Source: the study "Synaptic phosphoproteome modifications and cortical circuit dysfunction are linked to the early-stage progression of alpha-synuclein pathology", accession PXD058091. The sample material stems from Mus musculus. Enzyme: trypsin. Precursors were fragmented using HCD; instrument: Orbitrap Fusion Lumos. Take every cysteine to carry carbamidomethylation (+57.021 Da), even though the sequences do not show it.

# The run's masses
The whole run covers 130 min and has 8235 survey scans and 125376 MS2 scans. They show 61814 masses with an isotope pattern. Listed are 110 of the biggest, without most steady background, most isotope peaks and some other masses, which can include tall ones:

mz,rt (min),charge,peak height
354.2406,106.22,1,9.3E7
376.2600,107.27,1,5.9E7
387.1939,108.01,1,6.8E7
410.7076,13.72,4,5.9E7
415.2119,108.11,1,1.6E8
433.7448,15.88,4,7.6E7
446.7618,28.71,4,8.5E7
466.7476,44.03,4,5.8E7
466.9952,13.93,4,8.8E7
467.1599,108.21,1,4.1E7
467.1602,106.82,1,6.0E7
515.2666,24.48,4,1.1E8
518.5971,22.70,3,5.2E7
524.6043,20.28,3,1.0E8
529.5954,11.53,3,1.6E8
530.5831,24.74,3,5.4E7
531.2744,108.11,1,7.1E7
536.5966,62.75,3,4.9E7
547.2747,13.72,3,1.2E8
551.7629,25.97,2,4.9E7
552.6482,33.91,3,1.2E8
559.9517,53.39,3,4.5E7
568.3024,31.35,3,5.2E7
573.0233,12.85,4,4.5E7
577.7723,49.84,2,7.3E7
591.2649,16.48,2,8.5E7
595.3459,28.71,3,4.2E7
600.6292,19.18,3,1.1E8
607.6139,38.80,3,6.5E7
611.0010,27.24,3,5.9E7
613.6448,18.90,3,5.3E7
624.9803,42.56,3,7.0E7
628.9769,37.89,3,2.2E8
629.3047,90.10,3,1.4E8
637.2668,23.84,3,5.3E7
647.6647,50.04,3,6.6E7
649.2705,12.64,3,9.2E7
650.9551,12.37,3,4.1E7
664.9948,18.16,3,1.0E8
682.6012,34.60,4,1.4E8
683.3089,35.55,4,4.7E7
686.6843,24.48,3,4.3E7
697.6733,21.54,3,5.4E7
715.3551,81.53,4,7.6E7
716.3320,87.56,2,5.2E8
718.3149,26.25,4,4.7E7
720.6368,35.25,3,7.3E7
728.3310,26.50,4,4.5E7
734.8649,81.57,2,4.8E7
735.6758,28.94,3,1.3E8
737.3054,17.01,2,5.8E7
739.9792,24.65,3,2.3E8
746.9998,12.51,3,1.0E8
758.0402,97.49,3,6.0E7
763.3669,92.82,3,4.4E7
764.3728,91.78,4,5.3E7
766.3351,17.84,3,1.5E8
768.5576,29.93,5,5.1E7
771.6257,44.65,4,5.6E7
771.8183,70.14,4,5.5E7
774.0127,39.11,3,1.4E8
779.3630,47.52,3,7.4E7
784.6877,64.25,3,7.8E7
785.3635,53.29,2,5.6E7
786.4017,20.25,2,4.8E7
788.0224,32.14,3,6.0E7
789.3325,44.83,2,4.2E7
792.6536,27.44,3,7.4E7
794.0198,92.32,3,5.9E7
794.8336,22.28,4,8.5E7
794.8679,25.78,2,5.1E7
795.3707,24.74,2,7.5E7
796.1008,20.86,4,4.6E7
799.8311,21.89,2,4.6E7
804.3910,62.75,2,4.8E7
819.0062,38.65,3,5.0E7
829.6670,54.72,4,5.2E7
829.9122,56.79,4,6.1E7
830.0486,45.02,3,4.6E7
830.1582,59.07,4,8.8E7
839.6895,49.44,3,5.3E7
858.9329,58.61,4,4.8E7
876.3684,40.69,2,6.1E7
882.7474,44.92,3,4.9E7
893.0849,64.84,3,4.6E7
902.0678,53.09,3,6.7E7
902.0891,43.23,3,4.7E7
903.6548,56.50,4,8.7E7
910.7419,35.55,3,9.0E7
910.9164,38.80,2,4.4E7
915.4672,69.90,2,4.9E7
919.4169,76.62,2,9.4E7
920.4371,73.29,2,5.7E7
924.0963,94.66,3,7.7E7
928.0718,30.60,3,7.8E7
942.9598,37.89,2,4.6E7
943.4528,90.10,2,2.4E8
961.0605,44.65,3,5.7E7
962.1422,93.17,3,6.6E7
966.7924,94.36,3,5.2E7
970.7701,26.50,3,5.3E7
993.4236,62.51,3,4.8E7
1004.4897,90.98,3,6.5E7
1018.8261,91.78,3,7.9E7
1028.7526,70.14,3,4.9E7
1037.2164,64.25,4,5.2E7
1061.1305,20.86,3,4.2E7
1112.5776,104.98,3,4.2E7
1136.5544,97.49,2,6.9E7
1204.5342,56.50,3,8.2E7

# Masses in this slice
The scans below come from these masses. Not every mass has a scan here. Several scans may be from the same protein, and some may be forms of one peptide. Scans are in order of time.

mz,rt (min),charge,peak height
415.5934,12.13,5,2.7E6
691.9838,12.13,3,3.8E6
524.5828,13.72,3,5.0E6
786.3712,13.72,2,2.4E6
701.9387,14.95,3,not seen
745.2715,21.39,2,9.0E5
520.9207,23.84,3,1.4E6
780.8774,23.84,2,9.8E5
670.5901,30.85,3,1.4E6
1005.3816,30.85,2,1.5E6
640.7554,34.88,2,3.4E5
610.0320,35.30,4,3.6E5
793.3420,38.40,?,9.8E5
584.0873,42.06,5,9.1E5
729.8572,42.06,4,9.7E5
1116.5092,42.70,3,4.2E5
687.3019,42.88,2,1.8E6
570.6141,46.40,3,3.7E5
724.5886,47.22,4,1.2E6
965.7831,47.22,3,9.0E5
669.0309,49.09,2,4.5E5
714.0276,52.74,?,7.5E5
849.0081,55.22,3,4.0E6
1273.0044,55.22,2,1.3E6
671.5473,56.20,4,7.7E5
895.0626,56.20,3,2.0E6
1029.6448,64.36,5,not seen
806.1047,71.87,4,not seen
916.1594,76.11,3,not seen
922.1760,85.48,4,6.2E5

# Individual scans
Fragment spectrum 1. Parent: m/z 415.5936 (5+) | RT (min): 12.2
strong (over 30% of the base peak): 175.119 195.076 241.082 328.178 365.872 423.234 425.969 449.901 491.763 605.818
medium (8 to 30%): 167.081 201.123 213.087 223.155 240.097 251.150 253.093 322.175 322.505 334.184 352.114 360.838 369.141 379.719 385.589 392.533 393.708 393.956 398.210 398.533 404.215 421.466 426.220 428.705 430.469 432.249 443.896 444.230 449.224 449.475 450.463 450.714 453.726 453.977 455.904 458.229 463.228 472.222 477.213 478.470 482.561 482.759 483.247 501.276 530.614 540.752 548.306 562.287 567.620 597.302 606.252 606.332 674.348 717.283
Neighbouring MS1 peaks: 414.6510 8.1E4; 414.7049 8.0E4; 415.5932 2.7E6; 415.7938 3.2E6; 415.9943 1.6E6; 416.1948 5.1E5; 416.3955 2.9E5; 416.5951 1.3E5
Matched peaks: 423.234 y7-H3PO4++; 491.763 y8-H3PO4++; 241.082 b2-H2O; 605.818 y10-H3PO4++; 175.119 y1; 482.561 y11+++; 432.249 y3; 360.838 y8+++; 398.533 y9+++; 548.306 y9-H3PO4++; 501.276 y4-H3PO4; 472.222 y7++; 540.752 y8++; 369.141 b3-H2O; 379.719 y6-H3PO4++; 674.348 y11-H3PO4++; 428.705 y6++; 597.302 y9++
Potential peptides:
- EEQELHDIHSTRS[Phospho]KER (75%)
- EEQELHDIHST[Phospho]RSKER (20%)

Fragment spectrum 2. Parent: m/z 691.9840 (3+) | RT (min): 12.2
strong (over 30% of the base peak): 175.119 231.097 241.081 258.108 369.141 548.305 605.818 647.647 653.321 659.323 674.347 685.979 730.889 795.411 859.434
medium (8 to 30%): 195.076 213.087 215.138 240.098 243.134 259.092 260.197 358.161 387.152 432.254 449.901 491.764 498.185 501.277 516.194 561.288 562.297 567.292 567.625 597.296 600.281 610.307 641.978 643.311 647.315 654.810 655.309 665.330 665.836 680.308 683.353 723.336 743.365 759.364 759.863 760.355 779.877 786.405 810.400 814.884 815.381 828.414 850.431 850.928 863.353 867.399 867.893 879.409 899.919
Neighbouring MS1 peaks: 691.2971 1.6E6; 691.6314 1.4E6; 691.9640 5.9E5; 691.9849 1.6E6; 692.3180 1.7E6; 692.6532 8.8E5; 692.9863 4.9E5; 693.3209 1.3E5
Matched peaks: 674.347 y11-H3PO4++; 659.323 prec-H3PO4+++; 730.889 y12-H3PO4++; 795.411 y13-H3PO4++; 548.305 y9-H3PO4++; 685.979 prec-H2O+++; 369.141 b3-H2O; 241.081 b2-H2O; 605.818 y10-H3PO4++; 175.119 y1; 859.434 y14-H3PO4++; 258.108 EQ internal; 231.097 a2; 498.185 b4-H2O; 597.296 y9++; 723.336 y11++; 215.138 EL-CO internal; 779.877 y12++; 240.098 EQ-H2O internal; 863.353 b7-H2O; 491.764 y8-H3PO4++; 655.309 y10++ iso1; 387.152 b3; 654.810 y10++; 259.092 b2; 516.194 b4; 432.254 y3; 501.277 y4-H3PO4; 899.919 y14-NH3++; 243.134 EL internal
Potential peptides:
- EEQELHDIHSTRS[Phospho]KER (55%)
- EEQELHDIHS[Phospho]TRSKER (30%)
- EEQELHDIHST[Phospho]RSKER (10%)

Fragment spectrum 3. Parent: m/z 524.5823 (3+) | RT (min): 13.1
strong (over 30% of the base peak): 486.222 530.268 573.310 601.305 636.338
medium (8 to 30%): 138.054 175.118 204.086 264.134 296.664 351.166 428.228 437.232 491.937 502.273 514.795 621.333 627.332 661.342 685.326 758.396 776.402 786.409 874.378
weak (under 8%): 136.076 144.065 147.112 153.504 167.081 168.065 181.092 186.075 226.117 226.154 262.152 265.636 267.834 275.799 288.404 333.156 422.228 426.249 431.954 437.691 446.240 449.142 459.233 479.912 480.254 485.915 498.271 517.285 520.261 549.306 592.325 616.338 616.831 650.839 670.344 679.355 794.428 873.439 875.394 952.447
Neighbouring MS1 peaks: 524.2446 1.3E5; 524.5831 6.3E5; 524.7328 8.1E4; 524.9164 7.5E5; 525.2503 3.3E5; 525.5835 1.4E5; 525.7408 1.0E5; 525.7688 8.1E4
Matched peaks: 601.305 b7; 573.310 a7; 486.222 y9++; 530.268 b6; 874.378 y8; 776.402 y8-H3PO4; 437.232 y9-H3PO4++; 296.664 y6-H3PO4++; 175.118 y1; 502.273 a6; 459.233 b5; 592.325 y6-H3PO4; 426.249 y4; 437.691 y8++; 262.152 y5++; 679.355 y7-H3PO4; 265.636 b6++; 449.142 PPSS[Phospho] internal
Potential peptides:
- RGSSAAAPPSS[Phospho]PPPGR (98%)

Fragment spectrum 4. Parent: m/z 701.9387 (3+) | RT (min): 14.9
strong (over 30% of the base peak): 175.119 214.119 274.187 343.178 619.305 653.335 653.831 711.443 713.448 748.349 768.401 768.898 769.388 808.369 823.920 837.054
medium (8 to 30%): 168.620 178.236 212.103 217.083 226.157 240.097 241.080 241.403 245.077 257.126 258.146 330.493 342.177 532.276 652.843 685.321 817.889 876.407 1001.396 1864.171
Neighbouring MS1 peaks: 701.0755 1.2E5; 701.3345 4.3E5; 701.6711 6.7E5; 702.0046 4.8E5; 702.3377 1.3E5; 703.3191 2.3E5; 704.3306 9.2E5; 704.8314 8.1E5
Matched peaks: 619.305 y5; 175.119 y1; 748.349 y6; 274.187 y2; 532.276 y4; 876.407 y7
Potential peptides:
- RADSES[Phospho]EEDEQESEEVR (50%)
- RADS[Phospho]ESEEDEQESEEVR (45%)

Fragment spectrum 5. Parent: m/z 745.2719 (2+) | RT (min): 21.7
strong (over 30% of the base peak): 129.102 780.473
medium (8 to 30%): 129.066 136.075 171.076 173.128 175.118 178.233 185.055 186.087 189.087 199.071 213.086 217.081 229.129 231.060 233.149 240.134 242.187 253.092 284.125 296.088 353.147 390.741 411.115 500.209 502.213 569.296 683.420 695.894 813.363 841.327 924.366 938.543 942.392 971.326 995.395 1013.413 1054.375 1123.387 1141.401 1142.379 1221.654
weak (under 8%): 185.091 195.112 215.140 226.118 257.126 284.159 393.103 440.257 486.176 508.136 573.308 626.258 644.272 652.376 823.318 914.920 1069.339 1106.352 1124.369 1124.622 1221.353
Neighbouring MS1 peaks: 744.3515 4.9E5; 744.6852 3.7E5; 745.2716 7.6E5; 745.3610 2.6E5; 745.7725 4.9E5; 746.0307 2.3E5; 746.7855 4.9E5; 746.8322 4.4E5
Matched peaks: 186.087 b3; 500.209 b7; 971.326 b12-H3PO4; 233.149 y2; 229.129 a4; 129.066 b2; 215.140 y2-H2O; 626.258 b9-H3PO4; 257.126 b4
Potential peptides:
- AGGAGGEGS[Phospho]DDDTSLT (40%)
- AGGAGGEGSDDDTS[Phospho]LT (30%)
- AGGAGGEGSDDDT[Phospho]SLT (20%)
- anything else (10%)
Probably co-isolated: DHTEQTETAPDASAPPSVRPK (3+), giving 253.092 b2; 683.420 y6; 780.473 y7; 841.327 b7; 938.543 y9; 1013.413 b9; 1221.654 y12

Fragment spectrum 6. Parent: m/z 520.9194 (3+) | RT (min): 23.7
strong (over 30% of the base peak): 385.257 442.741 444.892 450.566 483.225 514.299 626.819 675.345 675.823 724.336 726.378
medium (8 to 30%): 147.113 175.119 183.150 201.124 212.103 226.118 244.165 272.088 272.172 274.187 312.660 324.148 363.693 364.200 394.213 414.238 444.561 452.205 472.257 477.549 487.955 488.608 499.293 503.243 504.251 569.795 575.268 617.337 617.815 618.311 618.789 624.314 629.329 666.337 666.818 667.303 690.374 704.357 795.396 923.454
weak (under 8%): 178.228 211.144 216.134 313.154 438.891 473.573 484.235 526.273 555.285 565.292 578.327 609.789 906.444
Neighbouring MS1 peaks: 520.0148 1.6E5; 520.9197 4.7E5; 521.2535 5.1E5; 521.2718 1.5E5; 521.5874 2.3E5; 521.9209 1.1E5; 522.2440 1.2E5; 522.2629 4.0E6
Matched peaks: 483.225 y12+++; 675.345 y12-H3PO4++; 726.378 y6; 626.819 y11-H3PO4++; 385.257 y3; 514.299 y4; 724.336 y12++; 175.119 y1; 363.693 y6++; 618.789 y10++; 923.454 y8-H3PO4; 569.795 y10-H3PO4++; 575.268 y9++; 795.396 y7-H3PO4; 394.213 b4-H2O; 667.303 y11-NH3++; 183.150 a2; 629.329 y5; 211.144 b2; 526.273 y9-H3PO4++; 609.789 y10-H2O++
Potential peptides:
- LPNSKQS[Phospho]PDEPLR (99%)

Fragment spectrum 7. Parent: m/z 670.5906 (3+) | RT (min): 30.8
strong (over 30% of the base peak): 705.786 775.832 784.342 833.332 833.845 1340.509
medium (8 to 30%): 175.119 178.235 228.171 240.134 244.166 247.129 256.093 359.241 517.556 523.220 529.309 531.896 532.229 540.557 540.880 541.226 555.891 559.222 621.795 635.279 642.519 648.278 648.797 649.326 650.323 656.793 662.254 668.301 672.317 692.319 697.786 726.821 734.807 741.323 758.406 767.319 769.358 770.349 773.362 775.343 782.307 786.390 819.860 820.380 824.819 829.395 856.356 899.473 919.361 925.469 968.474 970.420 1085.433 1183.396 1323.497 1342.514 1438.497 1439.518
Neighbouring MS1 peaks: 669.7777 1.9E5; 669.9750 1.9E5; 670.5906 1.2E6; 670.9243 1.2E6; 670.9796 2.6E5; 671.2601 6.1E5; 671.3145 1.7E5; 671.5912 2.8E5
Matched peaks: 833.332 b15-H3PO4++; 705.786 b12++; 228.171 b2; 656.793 b12-H3PO4++; 786.390 b7; 648.278 b11++; 899.473 b8; 692.319 b13-H3PO4++; 247.129 y2; 769.358 b7-NH3; 649.326 b6
Potential peptides:
- VKGSNYHLS[Phospho]DNDAS[Phospho]DVE (99%)

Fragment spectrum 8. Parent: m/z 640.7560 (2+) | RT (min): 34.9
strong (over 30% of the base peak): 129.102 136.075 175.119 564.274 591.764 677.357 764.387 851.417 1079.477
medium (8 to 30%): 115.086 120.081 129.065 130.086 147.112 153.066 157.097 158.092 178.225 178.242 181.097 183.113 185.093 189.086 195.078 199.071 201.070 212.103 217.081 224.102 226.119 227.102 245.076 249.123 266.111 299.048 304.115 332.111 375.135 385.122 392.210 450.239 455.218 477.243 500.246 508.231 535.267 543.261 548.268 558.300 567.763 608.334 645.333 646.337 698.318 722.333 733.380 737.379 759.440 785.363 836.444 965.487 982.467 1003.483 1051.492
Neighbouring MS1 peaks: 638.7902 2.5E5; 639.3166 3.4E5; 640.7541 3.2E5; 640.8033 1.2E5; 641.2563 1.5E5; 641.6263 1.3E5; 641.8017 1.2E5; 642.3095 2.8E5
Matched peaks: 564.274 y6; 851.417 y9; 764.387 y8; 175.119 y1; 677.357 y7; 591.764 prec-H3PO4++; 332.111 b3-H3PO4; 477.243 y5; 1051.492 y11-H3PO4; 201.070 b2-H3PO4; 982.467 y10; 299.048 b2; 158.092 y1-NH3
Potential peptides:
- MS[Phospho]MSSISSGSAR (99%)

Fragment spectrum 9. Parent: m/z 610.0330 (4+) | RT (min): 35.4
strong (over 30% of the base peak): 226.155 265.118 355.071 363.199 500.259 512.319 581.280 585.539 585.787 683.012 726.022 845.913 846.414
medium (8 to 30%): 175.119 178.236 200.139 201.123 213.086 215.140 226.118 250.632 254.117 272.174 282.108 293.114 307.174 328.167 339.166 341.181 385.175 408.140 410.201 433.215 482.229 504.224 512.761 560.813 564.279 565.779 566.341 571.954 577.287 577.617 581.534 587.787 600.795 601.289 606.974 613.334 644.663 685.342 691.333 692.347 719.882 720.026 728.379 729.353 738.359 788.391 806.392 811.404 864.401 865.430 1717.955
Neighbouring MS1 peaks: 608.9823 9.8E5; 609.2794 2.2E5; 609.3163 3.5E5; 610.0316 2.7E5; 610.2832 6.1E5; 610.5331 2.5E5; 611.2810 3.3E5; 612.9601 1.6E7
Matched peaks: 585.539 prec-H3PO4++++; 585.787 prec-H3PO4++++ iso1; 265.118 a2; 846.414 y14-H3PO4++ iso1; 845.913 y14-H3PO4++; 363.199 y3; 500.259 y4; 175.119 y1; 728.379 y6; 408.140 b3; 307.174 y5++; 293.114 b2; 433.215 y7++; 613.334 y5; 811.404 y13++; 806.392 b13-H3PO4++; 865.430 y7; 250.632 y4++; 738.359 y12-H2O++
Potential peptides:
- YEDIKS[Phospho]KEEQELHDIHSTR (99%)

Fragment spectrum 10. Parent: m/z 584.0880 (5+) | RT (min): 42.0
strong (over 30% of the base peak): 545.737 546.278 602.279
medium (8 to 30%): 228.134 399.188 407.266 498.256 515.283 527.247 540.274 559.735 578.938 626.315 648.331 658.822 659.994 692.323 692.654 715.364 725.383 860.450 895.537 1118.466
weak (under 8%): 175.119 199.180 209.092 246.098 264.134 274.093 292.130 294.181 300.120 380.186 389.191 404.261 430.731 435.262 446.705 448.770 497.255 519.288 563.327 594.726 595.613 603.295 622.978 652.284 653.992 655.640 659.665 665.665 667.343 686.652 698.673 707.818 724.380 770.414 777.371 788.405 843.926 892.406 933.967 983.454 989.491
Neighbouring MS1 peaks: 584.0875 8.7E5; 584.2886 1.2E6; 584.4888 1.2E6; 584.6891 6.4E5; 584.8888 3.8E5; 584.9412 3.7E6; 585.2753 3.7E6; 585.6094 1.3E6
Matched peaks: 626.315 b6; 725.383 b7; 399.188 b4; 498.256 b5; 527.247 PSDVQ internal; 563.327 y4; 175.119 y1; 603.295 y10-H3PO4++; 788.405 y13-H3PO4++; 652.284 y10++; 655.640 y15+++; 933.967 y15-H3PO4++; 497.255 y8-H3PO4++; 300.120 PSD internal; 707.818 y11-NH3++; 667.343 y11-H3PO4++
Potential peptides:
- VPSDVQVVQYQELKPDHSHS[Phospho]PYKR (70%)
- VPSDVQVVQYQELKPDHS[Phospho]HSPYKR (20%)

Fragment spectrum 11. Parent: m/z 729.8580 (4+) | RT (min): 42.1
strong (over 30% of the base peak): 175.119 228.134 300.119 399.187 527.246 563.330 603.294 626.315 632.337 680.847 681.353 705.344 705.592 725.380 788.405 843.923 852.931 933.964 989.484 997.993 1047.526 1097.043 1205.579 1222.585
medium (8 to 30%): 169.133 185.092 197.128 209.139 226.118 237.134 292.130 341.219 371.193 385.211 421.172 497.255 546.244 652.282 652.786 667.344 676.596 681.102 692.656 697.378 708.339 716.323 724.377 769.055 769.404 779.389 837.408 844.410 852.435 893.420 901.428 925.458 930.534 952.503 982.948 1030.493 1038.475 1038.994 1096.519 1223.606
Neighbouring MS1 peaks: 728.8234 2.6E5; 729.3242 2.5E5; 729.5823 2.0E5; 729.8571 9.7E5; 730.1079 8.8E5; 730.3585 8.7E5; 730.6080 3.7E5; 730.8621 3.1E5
Matched peaks: 626.315 b6; 563.330 y4; 725.380 b7; 399.187 b4; 1205.579 y10-H3PO4; 300.119 PSD internal; 1047.526 y17-H3PO4++; 175.119 y1; 228.134 VQ internal; 527.246 PSDVQ internal; 933.964 y15-H3PO4++; 603.294 y10-H3PO4++; 788.405 y13-H3PO4++; 997.993 y16-H3PO4++; 852.931 y14-H3PO4++ iso1; 982.948 y15++; 769.404 y6-H3PO4; 169.133 a2; 652.786 y10++ iso1; 1096.519 y17++; 667.344 y11-H3PO4++; 952.503 b9; 1038.475 y16-NH3++; 546.244 y8++; 652.282 y10++; 371.193 a4; 185.092 PS internal; 197.128 b2; 852.435 y14-H3PO4++; 716.323 y11++; 421.172 YQE internal; 497.255 y8-H3PO4++; 901.428 y14++; 385.211 y6-H3PO4++; 292.130 QY internal
Potential peptides:
- VPSDVQVVQYQELKPDHSHS[Phospho]PYKR (98%)

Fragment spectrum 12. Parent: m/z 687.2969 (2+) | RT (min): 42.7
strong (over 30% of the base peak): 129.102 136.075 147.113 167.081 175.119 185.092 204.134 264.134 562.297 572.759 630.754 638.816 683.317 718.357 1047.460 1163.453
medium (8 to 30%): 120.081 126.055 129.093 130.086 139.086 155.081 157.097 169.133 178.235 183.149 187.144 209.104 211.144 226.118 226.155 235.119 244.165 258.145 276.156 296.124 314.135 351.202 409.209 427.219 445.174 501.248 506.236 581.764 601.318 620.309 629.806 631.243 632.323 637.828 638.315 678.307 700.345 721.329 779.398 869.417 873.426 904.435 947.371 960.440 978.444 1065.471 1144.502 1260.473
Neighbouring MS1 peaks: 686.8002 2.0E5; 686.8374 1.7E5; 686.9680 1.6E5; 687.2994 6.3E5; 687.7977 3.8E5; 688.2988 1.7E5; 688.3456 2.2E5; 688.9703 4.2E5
Matched peaks: 129.102 y1-H2O; 562.297 y5; 630.754 y11++; 204.134 y2; 1163.453 y10; 147.113 y1; 718.357 y7-H3PO4; 314.135 PSE internal; 130.086 y1-NH3; 947.371 y8; 1065.471 y10-H3PO4; 351.202 y3; 211.144 b2; 183.149 a2; 445.174 PSEM internal; 581.764 y11-H3PO4++; 120.081 F immonium; 296.124 PSE-H2O internal; 978.444 y9-H3PO4; 427.219 b4; 409.209 b4-H2O
Potential peptides:
- IPSEMSS[Phospho]PNFGK (70%)
- IPSEMS[Phospho]SPNFGK (25%)

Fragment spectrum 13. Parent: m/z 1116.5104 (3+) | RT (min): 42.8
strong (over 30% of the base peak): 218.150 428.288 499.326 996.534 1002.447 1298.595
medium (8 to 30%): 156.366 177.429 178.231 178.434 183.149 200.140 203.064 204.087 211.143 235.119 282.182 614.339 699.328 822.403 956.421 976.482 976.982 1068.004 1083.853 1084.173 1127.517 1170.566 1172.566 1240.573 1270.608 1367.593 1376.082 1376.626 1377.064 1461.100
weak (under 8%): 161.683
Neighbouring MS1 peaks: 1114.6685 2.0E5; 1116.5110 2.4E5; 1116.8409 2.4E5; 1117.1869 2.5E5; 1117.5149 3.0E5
Matched peaks: 1298.595 b12; 996.534 y10; 218.150 y2; 428.288 y4; 499.326 y5; 1002.447 b9; 1270.608 a12; 1127.517 b22-H3PO4++; 976.982 y20-H3PO4++ iso1; 282.182 API internal; 183.149 PI-CO internal; 1367.593 b26++; 699.328 y13++; 976.482 y20-H3PO4++; 211.143 PI internal; 1083.853 prec-H3PO4+++; 822.403 y17-H3PO4++; 200.140 y2-H2O; 614.339 y6; 235.119 PH internal; 203.064 b2
Potential peptides:
- SDNEETLGRPAQPPNAGESPHS[Phospho]PGVEDAPIAK (70%)
- SDNEETLGRPAQPPNAGES[Phospho]PHSPGVEDAPIAK (20%)

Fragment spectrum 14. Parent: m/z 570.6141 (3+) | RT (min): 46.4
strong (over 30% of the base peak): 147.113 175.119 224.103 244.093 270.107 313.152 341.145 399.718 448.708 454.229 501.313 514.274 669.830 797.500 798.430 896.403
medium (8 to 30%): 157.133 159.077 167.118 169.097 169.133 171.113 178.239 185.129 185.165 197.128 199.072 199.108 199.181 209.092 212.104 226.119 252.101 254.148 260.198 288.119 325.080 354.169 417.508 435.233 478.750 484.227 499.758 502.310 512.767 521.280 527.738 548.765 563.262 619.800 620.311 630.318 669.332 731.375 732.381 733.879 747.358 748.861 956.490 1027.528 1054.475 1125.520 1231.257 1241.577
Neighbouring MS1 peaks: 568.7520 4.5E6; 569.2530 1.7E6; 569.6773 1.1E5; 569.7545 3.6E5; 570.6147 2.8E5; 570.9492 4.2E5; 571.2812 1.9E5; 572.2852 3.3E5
Matched peaks: 798.430 y7-H3PO4; 448.708 y7++; 341.145 b4-H2O; 896.403 y7; 399.718 y7-H3PO4++; 175.119 y1; 270.107 b3-H2O; 514.274 y10-H3PO4++; 501.313 y4; 454.229 b5-H2O; 956.490 y9-H3PO4; 527.738 y9++; 563.262 y10++; 199.072 b2-H2O; 484.227 y8++; 435.233 y8-H3PO4++; 1125.520 y10; 619.800 y11++; 478.750 y9-H3PO4++; 157.133 AL-CO internal; 1027.528 y10-H3PO4; 169.097 AP internal; 1054.475 y9; 159.077 SA internal; 288.119 b3; 171.113 PT-CO internal; 199.108 PT internal; 185.129 AL internal
Potential peptides:
- ESAALLASAPMS[Phospho]PTKR (99%)

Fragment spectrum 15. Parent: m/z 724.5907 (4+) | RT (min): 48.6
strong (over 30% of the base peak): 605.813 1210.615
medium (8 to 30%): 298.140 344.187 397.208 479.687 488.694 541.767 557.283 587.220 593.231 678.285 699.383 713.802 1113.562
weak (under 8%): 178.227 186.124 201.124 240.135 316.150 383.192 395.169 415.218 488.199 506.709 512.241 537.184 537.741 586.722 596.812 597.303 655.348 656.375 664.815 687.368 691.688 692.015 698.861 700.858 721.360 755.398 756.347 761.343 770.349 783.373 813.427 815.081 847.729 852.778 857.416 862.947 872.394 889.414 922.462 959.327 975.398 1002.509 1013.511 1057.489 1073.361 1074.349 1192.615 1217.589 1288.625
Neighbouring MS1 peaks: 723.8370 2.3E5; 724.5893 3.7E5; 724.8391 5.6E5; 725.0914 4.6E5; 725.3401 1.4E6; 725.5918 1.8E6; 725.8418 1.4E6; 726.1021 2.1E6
Matched peaks: 605.813 y11++; 1210.615 y11; 1113.562 y10; 298.140 DIS-H2O internal; 397.208 PPTT internal; 699.383 y6; 593.231 b6-H3PO4; 557.283 y10++; 587.220 b11++ iso1; 537.184 b10++; 488.199 b10-H3PO4++; 586.722 b11++; 597.303 y11-NH3++; 698.861 y13++; 201.124 IS internal; 316.150 DIS internal; 655.348 y12++; 1073.361 b10; 755.398 y14++; 415.218 VDIS internal; 537.741 b11-H3PO4++; 959.327 b9; 596.812 y11-H2O++; 975.398 b10-H3PO4; 395.169 b4; 1192.615 y11-H2O
Potential peptides:
- AAHDES[Phospho]PGNNVVDISVPPTTDGQRPNK (90%)

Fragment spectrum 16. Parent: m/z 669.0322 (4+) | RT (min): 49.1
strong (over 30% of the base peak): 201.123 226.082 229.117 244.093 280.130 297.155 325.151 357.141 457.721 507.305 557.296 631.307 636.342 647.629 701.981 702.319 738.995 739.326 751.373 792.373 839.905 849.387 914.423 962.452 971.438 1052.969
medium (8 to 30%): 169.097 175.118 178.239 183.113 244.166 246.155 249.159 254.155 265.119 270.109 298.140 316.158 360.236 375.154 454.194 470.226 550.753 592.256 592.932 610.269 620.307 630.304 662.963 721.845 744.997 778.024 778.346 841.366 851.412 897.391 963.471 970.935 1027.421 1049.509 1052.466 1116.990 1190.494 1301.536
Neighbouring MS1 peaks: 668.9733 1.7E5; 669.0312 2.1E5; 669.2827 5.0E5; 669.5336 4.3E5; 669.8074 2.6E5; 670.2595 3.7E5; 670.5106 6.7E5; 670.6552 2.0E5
Matched peaks: 751.373 y6; 636.342 y5; 507.305 y4; 244.093 b2; 971.438 y16-H3PO4++ iso1; 325.151 b3-H2O; 226.082 b2-H2O; 457.721 y7++; 454.194 b4-H2O; 360.236 y3; 970.935 y16-H3PO4++; 254.155 y4++; 1116.990 y18-H3PO4++; 550.753 y9++; 1052.466 y17-H3PO4++
Potential peptides:
- ENVEYIEREES[Phospho]DGEYDEFGRK (99%)

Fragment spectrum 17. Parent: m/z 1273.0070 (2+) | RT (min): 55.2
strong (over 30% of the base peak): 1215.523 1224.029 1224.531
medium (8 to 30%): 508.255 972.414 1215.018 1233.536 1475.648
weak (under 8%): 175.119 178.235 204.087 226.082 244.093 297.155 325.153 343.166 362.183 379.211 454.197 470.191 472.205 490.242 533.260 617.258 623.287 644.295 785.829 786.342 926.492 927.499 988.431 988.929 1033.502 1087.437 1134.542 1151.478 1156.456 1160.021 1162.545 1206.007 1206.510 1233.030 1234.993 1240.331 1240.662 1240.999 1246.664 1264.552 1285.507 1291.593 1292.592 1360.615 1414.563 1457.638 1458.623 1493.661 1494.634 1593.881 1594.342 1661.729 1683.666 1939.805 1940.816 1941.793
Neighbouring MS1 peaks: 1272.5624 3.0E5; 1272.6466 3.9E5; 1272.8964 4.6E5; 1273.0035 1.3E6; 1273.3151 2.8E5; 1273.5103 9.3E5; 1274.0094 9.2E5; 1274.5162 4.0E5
Relative to scan 16, this peptide measures about 128.10 Da lighter. Shared peaks include scan 16's b2. Moved by the same mass: that scan's y4 to 379.211 (y3 here), y5 to 508.255 (y4 here), y6 to 623.287 (y5 here).
Matched peaks: 1224.531 prec-H3PO4++ iso1; 1224.029 prec-H3PO4++; 972.414 y8; 508.255 y4; 1475.648 b12-H3PO4; 786.342 y6; 379.211 y3; 988.929 y16-H3PO4++ iso1; 1940.816 b16-H3PO4 iso1; 244.093 b2; 785.829 y13-H3PO4++; 988.431 y16-H3PO4++; 1087.437 y9; 1939.805 b16-H3PO4; 175.119 y1; 1360.615 b11-H3PO4; 1285.507 y11-H3PO4; 325.153 b3-H2O; 454.197 b4-H2O; 490.242 y4-H2O; 1292.592 b10 iso1; 343.166 b3; 1291.593 b10; 1414.563 y12-H3PO4; 623.287 y5; 362.183 y3-NH3; 1156.456 y10-H3PO4; 472.205 b4; 1661.729 b14-H3PO4; 617.258 b5-H2O; 1162.545 b9; 1033.502 b8; 1151.478 y18++; 226.082 b2-H2O
Potential peptides:
- ENVEYIEREES[Phospho]DGEYDEFGR (99%)

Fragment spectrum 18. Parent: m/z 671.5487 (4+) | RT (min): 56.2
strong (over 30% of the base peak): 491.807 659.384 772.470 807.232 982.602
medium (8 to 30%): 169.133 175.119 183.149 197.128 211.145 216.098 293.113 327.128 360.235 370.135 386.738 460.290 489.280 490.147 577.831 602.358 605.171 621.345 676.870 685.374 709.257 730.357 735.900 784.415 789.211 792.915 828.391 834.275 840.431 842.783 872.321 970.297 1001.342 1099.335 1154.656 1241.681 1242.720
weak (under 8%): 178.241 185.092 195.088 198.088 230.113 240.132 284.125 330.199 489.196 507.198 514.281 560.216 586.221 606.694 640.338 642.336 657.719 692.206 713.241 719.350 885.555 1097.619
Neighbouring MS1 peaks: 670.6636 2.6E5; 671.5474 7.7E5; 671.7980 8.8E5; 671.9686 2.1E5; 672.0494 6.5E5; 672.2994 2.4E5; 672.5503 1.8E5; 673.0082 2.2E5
Matched peaks: 659.384 y6; 807.232 b8; 982.602 y9; 772.470 y7; 491.807 y9++; 1099.335 b10; 621.345 y12++; 970.297 b9; 605.171 b6; 1241.681 y12; 175.119 y1; 676.870 y13-NH3++; 489.280 y4; 709.257 b8-H3PO4; 360.235 y3; 842.783 b16-NH3++; 183.149 PL-CO internal; 1154.656 y11; 602.358 y5; 872.321 b9-H3PO4; 490.147 b5; 211.145 PL internal; 216.098 NT internal; 685.374 y13++; 784.415 y15-NH3++; 293.113 YE internal; 386.738 y7++; 789.211 b8-H2O; 735.900 y14++; 792.915 y15++; 577.831 y11++; 657.719 b12++; 885.555 y8; 198.088 NT-H2O internal; 692.206 b7; 713.241 b13-NH3++; 507.198 b6-H3PO4; 195.088 b2; 330.199 y6++; 1097.619 y10; 230.113 TQ internal
Potential peptides:
- HGS[Phospho]GADSDYENTQSGDPLLGLEGKR (99%)

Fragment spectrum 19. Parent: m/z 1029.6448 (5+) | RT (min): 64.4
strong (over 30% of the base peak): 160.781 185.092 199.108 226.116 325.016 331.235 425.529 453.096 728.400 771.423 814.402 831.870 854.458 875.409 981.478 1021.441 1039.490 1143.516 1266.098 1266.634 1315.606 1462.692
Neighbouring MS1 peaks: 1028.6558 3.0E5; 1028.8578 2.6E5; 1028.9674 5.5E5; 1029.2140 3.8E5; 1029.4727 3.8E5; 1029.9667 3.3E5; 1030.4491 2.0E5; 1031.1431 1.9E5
Matched peaks: -
Potential peptides: not identified

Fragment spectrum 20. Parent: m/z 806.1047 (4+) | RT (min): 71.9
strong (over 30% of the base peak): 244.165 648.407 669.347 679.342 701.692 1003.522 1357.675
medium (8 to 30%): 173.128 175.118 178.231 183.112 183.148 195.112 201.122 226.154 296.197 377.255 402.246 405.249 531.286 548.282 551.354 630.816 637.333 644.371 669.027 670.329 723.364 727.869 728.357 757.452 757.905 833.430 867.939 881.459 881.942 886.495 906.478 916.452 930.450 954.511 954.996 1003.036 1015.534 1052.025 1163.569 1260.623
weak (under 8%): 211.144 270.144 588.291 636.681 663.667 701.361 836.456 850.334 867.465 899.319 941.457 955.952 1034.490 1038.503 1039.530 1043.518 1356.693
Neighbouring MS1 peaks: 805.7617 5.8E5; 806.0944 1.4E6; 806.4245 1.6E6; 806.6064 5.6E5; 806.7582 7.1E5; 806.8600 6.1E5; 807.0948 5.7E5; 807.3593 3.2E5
Matched peaks: 644.371 y5; 531.286 y4; 757.452 y6; 1015.534 y8; 886.495 y7; 175.118 y1; 402.246 y3; 899.319 b15++; 850.334 b15-H3PO4++
Potential peptides:
- S[Phospho]VVNS[Phospho]PHHSTQSDTCPLAQEEILEINR (30%)
- SVVNS[Phospho]PHHSTQS[Phospho]DTCPLAQEEILEINR (10%)
- SVVNS[Phospho]PHHS[Phospho]TQSDTCPLAQEEILEINR (10%)
- S[Phospho]VVNSPHHS[Phospho]TQSDTCPLAQEEILEINR (5%)
- anything else (45%)

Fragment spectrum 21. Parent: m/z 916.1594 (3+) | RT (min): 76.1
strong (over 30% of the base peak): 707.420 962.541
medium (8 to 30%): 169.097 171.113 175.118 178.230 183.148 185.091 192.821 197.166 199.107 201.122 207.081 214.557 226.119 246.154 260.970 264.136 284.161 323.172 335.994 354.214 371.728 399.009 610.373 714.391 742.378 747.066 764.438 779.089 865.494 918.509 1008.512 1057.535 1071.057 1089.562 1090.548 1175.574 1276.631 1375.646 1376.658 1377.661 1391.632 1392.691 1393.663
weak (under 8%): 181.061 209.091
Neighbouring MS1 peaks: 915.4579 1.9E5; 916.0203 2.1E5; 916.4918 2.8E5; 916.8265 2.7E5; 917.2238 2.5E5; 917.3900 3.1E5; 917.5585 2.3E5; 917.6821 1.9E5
Matched peaks: 962.541 y9; 707.420 y6; 175.118 y1; 764.438 y7; 323.172 PPQ internal; 865.494 y8; 610.373 y5; 1392.691 y13; 199.107 b2-NH3; 354.214 y6++
Potential peptides:
- SKS[Phospho]PPKVPIVIQDDSLPTGPPPQIR (50%)
- S[Phospho]KSPPKVPIVIQDDSLPTGPPPQIR (35%)
- anything else (15%)

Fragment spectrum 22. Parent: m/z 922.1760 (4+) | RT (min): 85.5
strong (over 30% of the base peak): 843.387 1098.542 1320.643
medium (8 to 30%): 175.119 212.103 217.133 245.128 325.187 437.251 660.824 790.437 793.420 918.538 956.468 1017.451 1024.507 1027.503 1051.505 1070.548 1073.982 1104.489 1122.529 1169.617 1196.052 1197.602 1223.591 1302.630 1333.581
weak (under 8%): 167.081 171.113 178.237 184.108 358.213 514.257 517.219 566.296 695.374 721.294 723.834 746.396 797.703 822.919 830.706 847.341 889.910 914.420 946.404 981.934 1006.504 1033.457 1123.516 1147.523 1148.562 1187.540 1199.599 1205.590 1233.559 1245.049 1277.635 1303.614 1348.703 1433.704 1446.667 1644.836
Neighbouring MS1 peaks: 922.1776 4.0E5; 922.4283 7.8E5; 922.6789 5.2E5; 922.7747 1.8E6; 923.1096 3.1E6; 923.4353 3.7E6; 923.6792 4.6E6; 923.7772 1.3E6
Matched peaks: 1098.542 b10; 843.387 b7; 1197.602 b11; 1196.052 y22-H3PO4++; 790.437 y8; 1017.451 y19-H3PO4++; 1027.503 b9; 175.119 y1; 1070.548 a10; 956.468 b8; 1169.617 a11; 918.538 y9; 1073.982 y20-H3PO4++; 358.213 y7-H2O++; 514.257 b9++; 1277.635 y12; 981.934 y18-H3PO4++; 889.910 y16++; 1147.523 y21-H3PO4++; 1245.049 y22++
Potential peptides:
- IRAEEEDLAAVPFLAS[Phospho]DNEEEEDDKGSTGSLIR (90%)

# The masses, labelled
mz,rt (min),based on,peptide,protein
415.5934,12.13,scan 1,EEQELHDIHSTRS[Phospho]KER (site uncertain),Gpm6a
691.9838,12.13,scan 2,EEQELHDIHSTRS[Phospho]KER (site uncertain),Gpm6a
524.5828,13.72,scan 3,RGSSAAAPPSS[Phospho]PPPGR,Stk32c
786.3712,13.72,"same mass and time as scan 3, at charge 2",RGSSAAAPPSS[Phospho]PPPGR,Stk32c
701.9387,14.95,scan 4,RADSES[Phospho]EEDEQESEEVR (site uncertain),Splicing factor C9orf78 homolog (Q3TQI7)
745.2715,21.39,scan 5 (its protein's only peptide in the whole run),AGGAGGEGS[Phospho]DDDTSLT (site uncertain),Stard10 (rests on one peptide)
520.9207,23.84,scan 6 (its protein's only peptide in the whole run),LPNSKQS[Phospho]PDEPLR,Tardbp (rests on one peptide)
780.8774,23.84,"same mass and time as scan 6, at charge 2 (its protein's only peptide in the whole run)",LPNSKQS[Phospho]PDEPLR,Tardbp (rests on one peptide)
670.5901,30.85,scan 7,VKGSNYHLS[Phospho]DNDAS[Phospho]DVE,Slc2a13
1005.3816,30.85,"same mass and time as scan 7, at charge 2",VKGSNYHLS[Phospho]DNDAS[Phospho]DVE,Slc2a13
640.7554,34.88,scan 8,MS[Phospho]MSSISSGSAR,Stk32c
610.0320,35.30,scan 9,YEDIKS[Phospho]KEEQELHDIHSTR,Gpm6a
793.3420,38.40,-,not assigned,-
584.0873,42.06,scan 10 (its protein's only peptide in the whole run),VPSDVQVVQYQELKPDHSHS[Phospho]PYKR (site uncertain),Mctp1 (rests on one peptide)
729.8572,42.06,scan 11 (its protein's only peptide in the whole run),VPSDVQVVQYQELKPDHSHS[Phospho]PYKR,Mctp1 (rests on one peptide)
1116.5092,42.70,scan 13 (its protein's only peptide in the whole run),SDNEETLGRPAQPPNAGESPHS[Phospho]PGVEDAPIAK (site uncertain),Lima1 (rests on one peptide)
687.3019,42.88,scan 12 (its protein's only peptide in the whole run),IPSEMSS[Phospho]PNFGK (site uncertain),Slc6a15 (rests on one peptide)
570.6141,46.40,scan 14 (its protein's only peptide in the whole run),ESAALLASAPMS[Phospho]PTKR,Scnm1 (rests on one peptide)
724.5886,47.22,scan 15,AAHDES[Phospho]PGNNVVDISVPPTTDGQRPNK,Rab11b
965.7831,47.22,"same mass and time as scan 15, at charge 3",AAHDES[Phospho]PGNNVVDISVPPTTDGQRPNK,Rab11b
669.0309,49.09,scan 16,ENVEYIEREES[Phospho]DGEYDEFGRK,Zranb2
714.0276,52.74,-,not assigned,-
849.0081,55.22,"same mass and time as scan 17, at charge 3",ENVEYIEREES[Phospho]DGEYDEFGR,Zranb2
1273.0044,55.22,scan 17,ENVEYIEREES[Phospho]DGEYDEFGR,Zranb2
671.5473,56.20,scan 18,HGS[Phospho]GADSDYENTQSGDPLLGLEGKR,Git1
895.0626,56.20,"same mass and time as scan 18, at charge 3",HGS[Phospho]GADSDYENTQSGDPLLGLEGKR,Git1
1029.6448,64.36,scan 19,not assigned,-
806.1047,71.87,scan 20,S[Phospho]VVNS[Phospho]PHHSTQSDTCPLAQEEILEINR (only a guess),"Kcnc1, if the peptide is right"
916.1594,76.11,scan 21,SKS[Phospho]PPKVPIVIQDDSLPTGPPPQIR (site uncertain),Szrd1
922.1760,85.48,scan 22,IRAEEEDLAAVPFLAS[Phospho]DNEEEEDDKGSTGSLIR,Herc2

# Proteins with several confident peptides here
- Scans 1, 2 and 9: 2 peptides of Neuronal membrane glycoprotein M6-a (Gpm6a, P35802). These scans cover residues 251-273 of its 278 residues.
- Scans 3 and 8: 2 peptides of Serine/threonine-protein kinase 32C (Stk32c, Q8QZV4). These scans cover residues 8-23 and 68-79 of its 488 residues.
- Scans 16 and 17: 2 peptides of Zinc finger Ran-binding domain-containing protein 2 (Zranb2, Q9R020). These scans cover residues 110-130 of its 330 residues.